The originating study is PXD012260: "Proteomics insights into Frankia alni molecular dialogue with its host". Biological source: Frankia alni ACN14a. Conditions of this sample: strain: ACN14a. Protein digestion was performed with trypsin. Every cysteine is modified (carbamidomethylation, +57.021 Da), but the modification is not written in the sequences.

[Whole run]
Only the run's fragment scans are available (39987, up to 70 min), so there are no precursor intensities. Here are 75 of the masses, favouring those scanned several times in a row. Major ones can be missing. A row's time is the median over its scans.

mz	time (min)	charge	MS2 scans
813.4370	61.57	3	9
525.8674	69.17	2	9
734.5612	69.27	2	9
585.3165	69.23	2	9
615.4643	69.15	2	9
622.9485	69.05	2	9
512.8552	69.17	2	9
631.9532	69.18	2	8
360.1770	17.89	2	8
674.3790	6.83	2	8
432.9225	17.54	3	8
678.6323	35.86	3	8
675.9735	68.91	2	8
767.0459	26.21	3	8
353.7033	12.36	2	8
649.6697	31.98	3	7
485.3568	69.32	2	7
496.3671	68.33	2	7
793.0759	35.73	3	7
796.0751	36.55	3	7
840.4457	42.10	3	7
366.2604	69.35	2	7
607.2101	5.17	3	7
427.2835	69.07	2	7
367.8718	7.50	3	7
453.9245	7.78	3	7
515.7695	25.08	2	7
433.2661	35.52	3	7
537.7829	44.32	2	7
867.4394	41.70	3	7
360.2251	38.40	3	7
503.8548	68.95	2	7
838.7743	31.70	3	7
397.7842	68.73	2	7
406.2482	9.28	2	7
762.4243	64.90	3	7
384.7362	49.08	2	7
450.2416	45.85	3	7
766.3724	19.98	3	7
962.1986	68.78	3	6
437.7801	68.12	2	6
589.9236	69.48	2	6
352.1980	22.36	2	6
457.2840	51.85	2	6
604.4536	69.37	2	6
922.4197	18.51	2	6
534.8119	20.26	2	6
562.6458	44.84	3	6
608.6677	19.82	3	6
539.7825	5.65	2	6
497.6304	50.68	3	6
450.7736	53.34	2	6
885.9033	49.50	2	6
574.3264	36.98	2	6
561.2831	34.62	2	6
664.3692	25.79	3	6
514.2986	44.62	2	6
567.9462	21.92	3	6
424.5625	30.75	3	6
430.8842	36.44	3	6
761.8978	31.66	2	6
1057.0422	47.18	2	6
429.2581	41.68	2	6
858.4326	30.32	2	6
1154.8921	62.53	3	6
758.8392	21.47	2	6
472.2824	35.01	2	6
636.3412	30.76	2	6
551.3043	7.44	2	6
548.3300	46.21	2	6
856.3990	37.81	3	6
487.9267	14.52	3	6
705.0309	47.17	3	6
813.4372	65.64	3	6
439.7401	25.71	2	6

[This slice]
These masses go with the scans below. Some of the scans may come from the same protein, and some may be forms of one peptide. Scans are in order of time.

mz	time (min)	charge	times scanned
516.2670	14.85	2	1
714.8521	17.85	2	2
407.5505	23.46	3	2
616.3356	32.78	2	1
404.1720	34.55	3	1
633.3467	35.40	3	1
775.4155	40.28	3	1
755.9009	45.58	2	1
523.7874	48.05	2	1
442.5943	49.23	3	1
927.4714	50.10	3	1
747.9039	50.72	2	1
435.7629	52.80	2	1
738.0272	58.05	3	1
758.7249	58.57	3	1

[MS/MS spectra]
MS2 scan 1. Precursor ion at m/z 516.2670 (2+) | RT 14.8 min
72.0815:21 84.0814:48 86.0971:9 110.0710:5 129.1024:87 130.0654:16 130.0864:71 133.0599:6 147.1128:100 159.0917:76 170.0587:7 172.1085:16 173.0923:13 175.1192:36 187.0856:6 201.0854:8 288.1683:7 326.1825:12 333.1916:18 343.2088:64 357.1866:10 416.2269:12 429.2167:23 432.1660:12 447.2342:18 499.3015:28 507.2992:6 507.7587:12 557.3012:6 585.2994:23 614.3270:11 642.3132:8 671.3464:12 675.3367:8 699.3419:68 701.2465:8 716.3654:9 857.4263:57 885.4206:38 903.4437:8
Proposed peptide: AERVEGGWK
Probability: 99%
Could also be: none
Peak assignments: 72.08 -> imm V, 84.08 -> imm K-NH3, 129.10 -> y1-H2O, 130.09 -> y1-NH3, 147.11 -> y1, 159.09 -> imm W, 173.09 -> a2, 201.09 -> b2, 333.19 -> y2, 357.19 -> b3, 416.23 -> y7²⁺, 447.23 -> y4, 507.76 -> prec-NH3²⁺, 557.30 -> a5, 585.30 -> b5, 614.33 -> a6, 642.31 -> b6, 671.35 -> a7, 699.34 -> b7, 857.43 -> a8, 885.42 -> b8

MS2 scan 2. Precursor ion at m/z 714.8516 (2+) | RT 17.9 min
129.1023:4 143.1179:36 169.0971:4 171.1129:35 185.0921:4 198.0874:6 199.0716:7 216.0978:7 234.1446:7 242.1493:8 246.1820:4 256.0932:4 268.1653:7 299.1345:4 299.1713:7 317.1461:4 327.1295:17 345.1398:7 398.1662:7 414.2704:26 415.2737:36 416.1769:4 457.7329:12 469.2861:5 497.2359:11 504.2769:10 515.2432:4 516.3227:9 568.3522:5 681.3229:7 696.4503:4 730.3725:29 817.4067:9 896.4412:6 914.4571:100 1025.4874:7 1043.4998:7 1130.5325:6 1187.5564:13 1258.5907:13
Proposed peptide: AVAGSEPSPEGNVSK
Probability: 99%
Could also be: none
Peak assignments: 129.10 -> y1-H2O, 143.12 -> a2, 171.11 -> b2, 185.09 -> internal PS, 198.09 -> internal AGS-H2O, 216.10 -> internal AGS, 234.14 -> y2, 242.15 -> b3, 299.17 -> b4, 345.14 -> internal AGSE, 398.17 -> internal PEGN, 457.73 -> y9²⁺, 497.24 -> b6-H2O, 504.28 -> y5, 515.24 -> b6, 681.32 -> b8-H2O, 730.37 -> y7, 817.41 -> y8, 896.44 -> y9-H2O, 914.46 -> y9, 1025.49 -> y10-H2O, 1043.50 -> y10, 1130.53 -> y11, 1187.56 -> y12, 1258.59 -> y13

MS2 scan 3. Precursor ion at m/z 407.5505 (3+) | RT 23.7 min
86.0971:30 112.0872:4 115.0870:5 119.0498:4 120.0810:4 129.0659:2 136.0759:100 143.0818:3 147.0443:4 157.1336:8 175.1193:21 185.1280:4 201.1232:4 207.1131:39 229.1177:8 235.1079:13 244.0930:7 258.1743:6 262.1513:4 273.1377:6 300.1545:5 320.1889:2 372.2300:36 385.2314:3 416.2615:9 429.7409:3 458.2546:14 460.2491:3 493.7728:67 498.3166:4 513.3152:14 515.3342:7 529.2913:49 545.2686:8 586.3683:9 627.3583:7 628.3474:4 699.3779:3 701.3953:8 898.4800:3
Proposed peptide: YAAGDVELARR
Probability: 99%
Could also be: none
Peak assignments: 86.10 -> imm L/I, 112.09 -> imm R-NH3, 115.09 -> internal AA-CO, 129.07 -> internal AG, 136.08 -> imm Y, 143.08 -> internal AA, 175.12 -> y1, 201.12 -> internal VE-CO, 207.11 -> a2, 229.12 -> internal VE, 235.11 -> b2, 244.09 -> internal AGD, 258.17 -> y4²⁺, 372.23 -> y6²⁺, 385.23 -> y3-NH3, 429.74 -> y7²⁺, 458.25 -> y8²⁺, 493.77 -> y9²⁺, 498.32 -> y4-NH3, 529.29 -> y10²⁺, 627.36 -> y5-NH3, 898.48 -> y8-NH3
Likely interfering peptide: LADPQLR, 2+, precursor 406.73. Ions: 185.13 -> b2, 300.15 -> b3, 416.26 -> y3, 513.32 -> y4, 699.38 -> y6

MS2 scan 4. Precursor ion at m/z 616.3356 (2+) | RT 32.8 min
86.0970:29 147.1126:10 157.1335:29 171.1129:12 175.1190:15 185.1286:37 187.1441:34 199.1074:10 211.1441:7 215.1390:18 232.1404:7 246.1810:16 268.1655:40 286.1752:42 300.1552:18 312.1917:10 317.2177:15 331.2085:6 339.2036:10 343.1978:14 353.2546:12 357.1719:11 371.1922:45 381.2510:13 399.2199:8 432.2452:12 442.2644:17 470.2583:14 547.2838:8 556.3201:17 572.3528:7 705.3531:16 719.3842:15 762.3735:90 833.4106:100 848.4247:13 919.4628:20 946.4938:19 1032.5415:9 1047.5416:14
Proposed peptide: ALTIAGGTSEVGR
Probability: 99%
Could also be: none
Peak assignments: 86.10 -> imm L/I, 157.13 -> a2, 175.12 -> y1, 185.13 -> b2, 187.14 -> internal LT-CO, 215.14 -> internal LT, 232.14 -> y2, 268.17 -> b3-H2O, 286.18 -> b3, 331.21 -> y3, 343.20 -> internal TIAG, 381.25 -> b4-H2O, 547.28 -> y5, 705.35 -> y7, 762.37 -> y8, 833.41 -> y9, 946.49 -> y10, 1047.54 -> y11

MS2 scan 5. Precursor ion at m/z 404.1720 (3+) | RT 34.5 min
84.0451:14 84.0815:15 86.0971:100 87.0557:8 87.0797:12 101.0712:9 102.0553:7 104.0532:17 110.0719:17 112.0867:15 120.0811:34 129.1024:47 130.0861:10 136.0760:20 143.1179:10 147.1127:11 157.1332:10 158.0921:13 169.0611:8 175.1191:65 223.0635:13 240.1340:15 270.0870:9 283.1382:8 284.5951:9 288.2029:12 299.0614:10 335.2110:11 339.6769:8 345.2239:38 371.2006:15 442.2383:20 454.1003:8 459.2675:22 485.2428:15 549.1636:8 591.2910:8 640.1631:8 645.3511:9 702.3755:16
Proposed peptide: unknown

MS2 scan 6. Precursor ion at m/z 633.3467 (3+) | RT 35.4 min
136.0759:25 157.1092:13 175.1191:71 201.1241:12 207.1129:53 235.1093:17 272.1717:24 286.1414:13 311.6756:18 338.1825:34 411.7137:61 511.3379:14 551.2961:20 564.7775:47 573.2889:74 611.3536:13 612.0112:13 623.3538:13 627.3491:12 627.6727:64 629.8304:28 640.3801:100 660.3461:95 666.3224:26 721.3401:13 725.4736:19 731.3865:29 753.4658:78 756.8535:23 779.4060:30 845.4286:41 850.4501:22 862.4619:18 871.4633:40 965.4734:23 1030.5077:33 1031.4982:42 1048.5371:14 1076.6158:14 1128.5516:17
Proposed peptide: RALAVELPPEAEQYRR
Probability: 99%
Could also be: none
Peak assignments: 136.08 -> imm Y, 157.11 -> y1-H2O, 175.12 -> y1, 311.68 -> y4²⁺, 411.71 -> y6²⁺, 511.34 -> b5, 564.78 -> y9-NH3²⁺, 573.29 -> y9²⁺, 623.35 -> b6-NH3, 627.35 -> prec-H2O³⁺, 627.67 -> prec-NH3³⁺, 629.83 -> y10²⁺, 640.38 -> b6, 725.47 -> a7, 753.47 -> b7, 779.41 -> y13²⁺, 862.46 -> b15²⁺, 871.46 -> y15²⁺, 1030.51 -> y8-H2O, 1031.50 -> y8-NH3, 1076.62 -> b10, 1128.55 -> y9-NH3

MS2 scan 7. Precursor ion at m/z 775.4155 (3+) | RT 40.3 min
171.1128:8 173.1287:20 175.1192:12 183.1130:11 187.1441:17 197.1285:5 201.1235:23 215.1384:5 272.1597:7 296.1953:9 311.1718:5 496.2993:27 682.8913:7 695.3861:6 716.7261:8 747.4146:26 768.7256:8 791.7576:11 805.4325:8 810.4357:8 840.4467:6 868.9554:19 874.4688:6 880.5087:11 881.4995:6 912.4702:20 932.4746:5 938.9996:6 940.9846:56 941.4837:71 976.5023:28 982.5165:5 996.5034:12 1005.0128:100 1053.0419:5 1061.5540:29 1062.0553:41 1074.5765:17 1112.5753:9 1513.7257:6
Proposed peptide: VTIGAGSGADEGRTAVGLVDLHAR at M+2
Probability: 99%
Could also be: none
Peak assignments: 171.11 -> internal IG, 173.13 -> a2, 175.12 -> y1, 183.11 -> b2-H2O, 187.14 -> internal TI-CO, 197.13 -> internal TI-H2O, 201.12 -> b2, 215.14 -> internal TI, 272.16 -> internal TIG, 296.20 -> b3-H2O, 496.30 -> y4, 682.89 -> y13²⁺, 747.41 -> y14²⁺, 840.45 -> y16²⁺, 868.96 -> y17²⁺, 880.51 -> y8, 912.47 -> y18²⁺, 932.47 -> y19-NH3²⁺, 940.98 -> y19²⁺, 941.48 -> y19²⁺ M+1, 976.50 -> y20²⁺, 996.50 -> y21-NH3²⁺, 1005.01 -> y21²⁺, 1053.04 -> y22-NH3²⁺, 1061.55 -> y22²⁺, 1062.06 -> y22²⁺ M+1

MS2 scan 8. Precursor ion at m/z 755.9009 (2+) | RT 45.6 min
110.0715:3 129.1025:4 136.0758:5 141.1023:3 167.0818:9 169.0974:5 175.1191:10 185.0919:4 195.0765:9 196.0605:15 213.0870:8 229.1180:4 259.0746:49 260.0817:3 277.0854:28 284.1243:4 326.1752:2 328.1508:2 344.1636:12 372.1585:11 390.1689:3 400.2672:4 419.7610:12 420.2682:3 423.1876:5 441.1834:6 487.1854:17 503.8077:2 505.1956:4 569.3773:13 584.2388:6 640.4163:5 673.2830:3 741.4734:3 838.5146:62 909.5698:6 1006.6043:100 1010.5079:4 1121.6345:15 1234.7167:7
Proposed peptide: EM(+15.99)IDPAPTAPLAIR
Probability: 99%
Could also be: none
Peak assignments: 141.10 -> internal PA-CO, 169.10 -> internal PA, 175.12 -> y1, 213.09 -> b2-CH4SO, 229.12 -> internal ID, 259.07 -> b2-H2O, 277.09 -> b2, 284.12 -> internal DPA, 372.16 -> b3-H2O, 390.17 -> b3, 419.76 -> y8²⁺, 487.19 -> b4-H2O, 503.81 -> y10²⁺, 505.20 -> b4, 569.38 -> y5, 584.24 -> b5-H2O, 640.42 -> y6, 673.28 -> b6, 838.51 -> y8, 1006.60 -> y10, 1121.63 -> y11, 1234.72 -> y12

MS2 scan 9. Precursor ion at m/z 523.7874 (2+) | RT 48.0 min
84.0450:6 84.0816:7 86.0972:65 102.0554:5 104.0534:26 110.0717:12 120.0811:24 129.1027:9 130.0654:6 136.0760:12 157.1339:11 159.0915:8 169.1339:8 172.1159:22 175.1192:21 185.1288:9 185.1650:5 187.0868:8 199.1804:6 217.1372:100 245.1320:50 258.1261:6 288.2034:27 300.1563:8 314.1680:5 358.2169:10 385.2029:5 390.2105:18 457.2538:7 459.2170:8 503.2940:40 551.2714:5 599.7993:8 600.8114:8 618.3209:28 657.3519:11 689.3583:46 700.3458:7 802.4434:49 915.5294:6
Proposed peptide: MLLADLGTGR
Probability: 99%
Could also be: none
Peak assignments: 86.10 -> imm L/I, 104.05 -> imm M, 157.13 -> internal LA-CO, 175.12 -> y1, 185.13 -> internal LA, 217.14 -> a2, 245.13 -> b2, 300.16 -> internal LAD, 358.22 -> b3, 390.21 -> y4, 503.29 -> y5, 618.32 -> y6, 689.36 -> y7, 802.44 -> y8, 915.53 -> y9

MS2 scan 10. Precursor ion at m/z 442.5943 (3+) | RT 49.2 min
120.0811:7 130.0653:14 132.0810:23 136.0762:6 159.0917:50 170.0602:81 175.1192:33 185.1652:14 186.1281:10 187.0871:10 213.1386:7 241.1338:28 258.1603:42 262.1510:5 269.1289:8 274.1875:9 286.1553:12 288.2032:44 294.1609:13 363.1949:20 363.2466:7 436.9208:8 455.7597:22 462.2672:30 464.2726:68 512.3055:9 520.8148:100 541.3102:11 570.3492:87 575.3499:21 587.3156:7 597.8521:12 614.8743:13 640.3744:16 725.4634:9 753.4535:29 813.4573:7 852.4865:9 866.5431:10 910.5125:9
Proposed peptide: WVLPSLRGELR
Probability: 99%
Could also be: none
Peak assignments: 159.09 -> imm W, 175.12 -> y1, 258.16 -> a2, 286.16 -> b2, 288.20 -> y2, 436.92 -> prec-NH3³⁺, 455.76 -> y8-NH3²⁺, 464.27 -> y8²⁺, 512.31 -> y9-NH3²⁺, 520.81 -> y9²⁺, 570.35 -> y10²⁺, 813.46 -> y7-NH3, 910.51 -> y8-NH3
Likely interfering peptide: VGLRDVLLVTSR, 3+, precursor 443.27. Ions: 262.15 -> y2, 462.27 -> y4, 541.31 -> b5, 575.35 -> y5, 640.37 -> b6, 866.54 -> b8

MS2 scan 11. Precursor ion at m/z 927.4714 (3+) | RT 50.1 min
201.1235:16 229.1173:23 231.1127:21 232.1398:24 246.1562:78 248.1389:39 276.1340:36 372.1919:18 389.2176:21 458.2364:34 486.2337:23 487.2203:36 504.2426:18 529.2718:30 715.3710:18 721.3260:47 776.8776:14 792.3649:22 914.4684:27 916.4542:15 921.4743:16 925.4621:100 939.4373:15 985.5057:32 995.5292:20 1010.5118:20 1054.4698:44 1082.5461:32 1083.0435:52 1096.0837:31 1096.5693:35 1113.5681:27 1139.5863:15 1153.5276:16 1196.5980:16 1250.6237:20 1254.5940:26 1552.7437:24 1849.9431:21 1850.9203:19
Proposed peptide: QFIDLGSGLPTVSNTHQAAQSVAPDAR
Probability: 99%
Could also be: none
Peak assignments: 201.12 -> internal TV, 246.16 -> y2, 248.14 -> a2, 276.13 -> b2, 372.19 -> b3-NH3, 389.22 -> b3, 458.24 -> y4, 486.23 -> b4-H2O, 487.22 -> b4-NH3, 504.24 -> b4, 529.27 -> y5, 715.37 -> y7, 776.88 -> y15²⁺, 914.47 -> y9, 916.45 -> y18-H2O²⁺, 921.47 -> prec-H2O³⁺, 925.46 -> y18²⁺, 985.51 -> y10, 1010.51 -> y20²⁺, 1082.55 -> y22²⁺, 1083.04 -> y22²⁺ M+1, 1113.57 -> y11, 1196.60 -> y24²⁺, 1250.62 -> y12, 1552.74 -> y15
Likely interfering peptide: DIDQETVDFAPNYDGR, 2+, precursor 927.91. Ions: 229.12 -> b2, 232.14 -> y2, 721.33 -> y6, 792.36 -> y7, 939.44 -> y8, 1153.53 -> y10

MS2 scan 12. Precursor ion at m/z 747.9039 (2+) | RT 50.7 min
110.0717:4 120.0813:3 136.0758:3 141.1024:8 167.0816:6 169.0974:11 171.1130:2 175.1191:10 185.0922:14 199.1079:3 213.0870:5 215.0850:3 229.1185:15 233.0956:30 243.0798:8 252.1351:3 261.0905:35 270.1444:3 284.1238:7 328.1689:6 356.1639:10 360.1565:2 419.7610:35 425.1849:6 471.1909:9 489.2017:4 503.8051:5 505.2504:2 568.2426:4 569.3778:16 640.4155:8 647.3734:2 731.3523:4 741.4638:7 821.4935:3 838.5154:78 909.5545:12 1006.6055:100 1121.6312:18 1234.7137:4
Against scan 8, the neutral mass is about 15.99 Da lighter. The peaks in common include that scan's y5, y6, y8, y8²⁺, y10, y10²⁺, y11 and y12. Shifted by that mass: that scan's b2 to 261.09, b4 to 489.20.
Proposed peptide: EMIDPAPTAPLAIR
Probability: 99%
Could also be: none
Peak assignments: 141.10 -> internal PA-CO, 169.10 -> internal PA, 171.11 -> internal PT-CO, 175.12 -> y1, 185.09 -> internal DP-CO, 199.11 -> internal PT, 213.09 -> internal DP, 229.12 -> internal ID, 233.10 -> a2, 243.08 -> b2-H2O, 252.14 -> internal APT-H2O, 261.09 -> b2, 270.14 -> internal APT, 284.12 -> internal DPA, 356.16 -> b3-H2O, 360.16 -> internal MID, 419.76 -> y8²⁺, 471.19 -> b4-H2O, 489.20 -> b4, 503.81 -> y10²⁺, 568.24 -> b5-H2O, 569.38 -> y5, 640.42 -> y6, 741.46 -> y7, 821.49 -> y8-NH3, 838.52 -> y8, 909.55 -> y9, 1006.61 -> y10, 1121.63 -> y11, 1234.71 -> y12

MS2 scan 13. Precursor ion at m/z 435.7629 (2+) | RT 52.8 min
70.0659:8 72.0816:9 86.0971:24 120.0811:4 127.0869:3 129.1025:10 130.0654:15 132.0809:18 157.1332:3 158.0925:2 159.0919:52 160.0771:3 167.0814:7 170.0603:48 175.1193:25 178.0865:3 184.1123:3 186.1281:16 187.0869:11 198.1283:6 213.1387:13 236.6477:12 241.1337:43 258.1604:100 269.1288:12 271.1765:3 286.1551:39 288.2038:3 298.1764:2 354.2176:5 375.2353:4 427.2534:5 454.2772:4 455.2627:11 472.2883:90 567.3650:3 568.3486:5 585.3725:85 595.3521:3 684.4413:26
Compared with scan 10, the neutral mass is about 455.25 Da lighter. The peaks in common include scan 10's b2, y1 and y2. Moved by the same mass, divided by the ion's charge: scan 10's y8²⁺ to 236.65 (y4²⁺ here).
Proposed peptide: WVLPSLR
Probability: 99%
Could also be: none
Peak assignments: 70.07 -> imm P, 72.08 -> imm V, 86.10 -> imm L/I, 158.09 -> y1-NH3, 159.09 -> imm W, 175.12 -> y1, 236.65 -> y4²⁺, 258.16 -> a2, 271.18 -> y2-NH3, 286.16 -> b2, 288.20 -> y2, 298.18 -> internal LPS, 375.24 -> y3, 427.25 -> prec-NH3²⁺, 454.28 -> y4-H2O, 455.26 -> y4-NH3, 472.29 -> y4, 567.37 -> y5-H2O, 568.35 -> y5-NH3, 585.37 -> y5, 684.44 -> y6

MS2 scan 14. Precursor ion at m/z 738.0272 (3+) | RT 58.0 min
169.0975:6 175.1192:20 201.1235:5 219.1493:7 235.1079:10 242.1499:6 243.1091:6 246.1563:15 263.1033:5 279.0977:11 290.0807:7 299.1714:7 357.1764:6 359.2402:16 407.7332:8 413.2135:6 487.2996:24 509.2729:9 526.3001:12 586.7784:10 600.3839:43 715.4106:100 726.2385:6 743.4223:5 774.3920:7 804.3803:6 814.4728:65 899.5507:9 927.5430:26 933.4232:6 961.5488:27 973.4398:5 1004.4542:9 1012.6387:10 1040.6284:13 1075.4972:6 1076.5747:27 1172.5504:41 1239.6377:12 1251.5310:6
Proposed peptide: GIQNLCESAYDFVDLQIAR
Probability: 99%
Could also be: none
Peak assignments: 175.12 -> y1, 235.11 -> internal AY, 242.15 -> internal IQ, 243.11 -> internal QN, 246.16 -> y2, 263.10 -> internal DF, 279.10 -> internal YD, 290.08 -> internal CE, 299.17 -> b3, 357.18 -> internal DLQ, 359.24 -> y3, 413.21 -> b4, 487.30 -> y4, 509.27 -> b5-NH3, 526.30 -> b5, 600.38 -> y5, 715.41 -> y6, 814.47 -> y7, 961.55 -> y8, 973.44 -> b9, 1076.57 -> y9, 1239.64 -> y10, 1251.53 -> b11
Likely interfering peptide: RPFGTLAALLPAAEQEWWR, 3+, precursor 738.06. Ions: 743.42 -> b7, 804.38 -> y5, 927.54 -> b9, 933.42 -> y6, 1004.45 -> y7, 1040.63 -> b10, 1075.50 -> y8, 1172.55 -> y9

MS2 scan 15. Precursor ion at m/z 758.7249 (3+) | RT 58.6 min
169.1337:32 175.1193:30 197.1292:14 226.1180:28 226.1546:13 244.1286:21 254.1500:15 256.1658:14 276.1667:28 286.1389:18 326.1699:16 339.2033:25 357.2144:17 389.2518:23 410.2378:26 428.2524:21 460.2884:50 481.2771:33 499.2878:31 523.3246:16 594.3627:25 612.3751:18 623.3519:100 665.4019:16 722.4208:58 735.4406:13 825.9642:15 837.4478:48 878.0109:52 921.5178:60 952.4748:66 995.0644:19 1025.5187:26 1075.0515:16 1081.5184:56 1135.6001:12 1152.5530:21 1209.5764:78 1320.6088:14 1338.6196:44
Proposed peptide: AATLAALAGPVEGAEDDVYALTR
Probability: 99%
Could also be: none
Peak assignments: 169.13 -> internal PV-CO, 175.12 -> y1, 197.13 -> internal PV, 226.12 -> b3-H2O, 244.13 -> b3, 254.15 -> internal GPV, 256.17 -> internal LAA, 276.17 -> y2, 286.14 -> internal VEG, 326.17 -> internal PVE, 339.20 -> b4-H2O, 357.21 -> b4, 389.25 -> y3, 410.24 -> b5-H2O, 428.25 -> b5, 460.29 -> y4, 481.28 -> b6-H2O, 499.29 -> b6, 594.36 -> b7-H2O, 612.38 -> b7, 623.35 -> y5, 665.40 -> b8-H2O, 722.42 -> y6, 837.45 -> y7, 952.47 -> y8, 1081.52 -> y9, 1152.55 -> y10, 1209.58 -> y11, 1320.61 -> y12-H2O, 1338.62 -> y12

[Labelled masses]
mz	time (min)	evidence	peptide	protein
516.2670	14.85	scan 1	AERVEGGWK	Acyl-CoA dehydrogenase (Q0RIP9)
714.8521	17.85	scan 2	AVAGSEPSPEGNVSK	Acyl-CoA dehydrogenase (Q0RIP9)
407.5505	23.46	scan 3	YAAGDVELARR	Acyl-CoA dehydrogenase (Q0RIP9)
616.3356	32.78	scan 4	ALTIAGGTSEVGR	Acyl-CoA dehydrogenase (Q0RIP9)
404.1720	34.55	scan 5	unlabelled	-
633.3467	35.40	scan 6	RALAVELPPEAEQYRR	Acyl-CoA dehydrogenase (Q0RIP9)
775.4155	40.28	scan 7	VTIGAGSGADEGRTAVGLVDLHAR at M+2	Acyl-CoA dehydrogenase (Q0RIP9)
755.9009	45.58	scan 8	EM(+15.99)IDPAPTAPLAIR	atpB
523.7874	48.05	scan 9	MLLADLGTGR	SAM-dependent methyltransferase (Q0RGN9)
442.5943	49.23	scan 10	WVLPSLRGELR	Acyl-CoA dehydrogenase (Q0RIP9)
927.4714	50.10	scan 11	QFIDLGSGLPTVSNTHQAAQSVAPDAR	SAM-dependent methyltransferase (Q0RGN9)
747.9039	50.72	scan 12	EMIDPAPTAPLAIR	atpB
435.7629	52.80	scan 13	WVLPSLR	Acyl-CoA dehydrogenase (Q0RIP9)
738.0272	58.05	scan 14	GIQNLCESAYDFVDLQIAR	atpB
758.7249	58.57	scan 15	AATLAALAGPVEGAEDDVYALTR	Acyl-CoA dehydrogenase (Q0RIP9)

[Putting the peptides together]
- Scans 1, 2, 3, 4, 6, 7, 10, 13 and 15: 9 peptides of Acyl-CoA dehydrogenase (FRAAL3976, Q0RIP9). These scans cover residues 370-392, 397-412, 493-503, 524-532, 626-660, 682-696 and 735-747 of its 764 residues.
- Scans 8, 12 and 14: 2 peptides of ATP synthase subunit a (atpB, Q0RDA8). These scans cover residues 70-88 and 159-172 of its 289 residues.
- Scans 9 and 11: 2 peptides of SAM-dependent methyltransferase (FRAAL4707, Q0RGN9). These scans cover residues 90-116 and 221-230 of its 282 residues.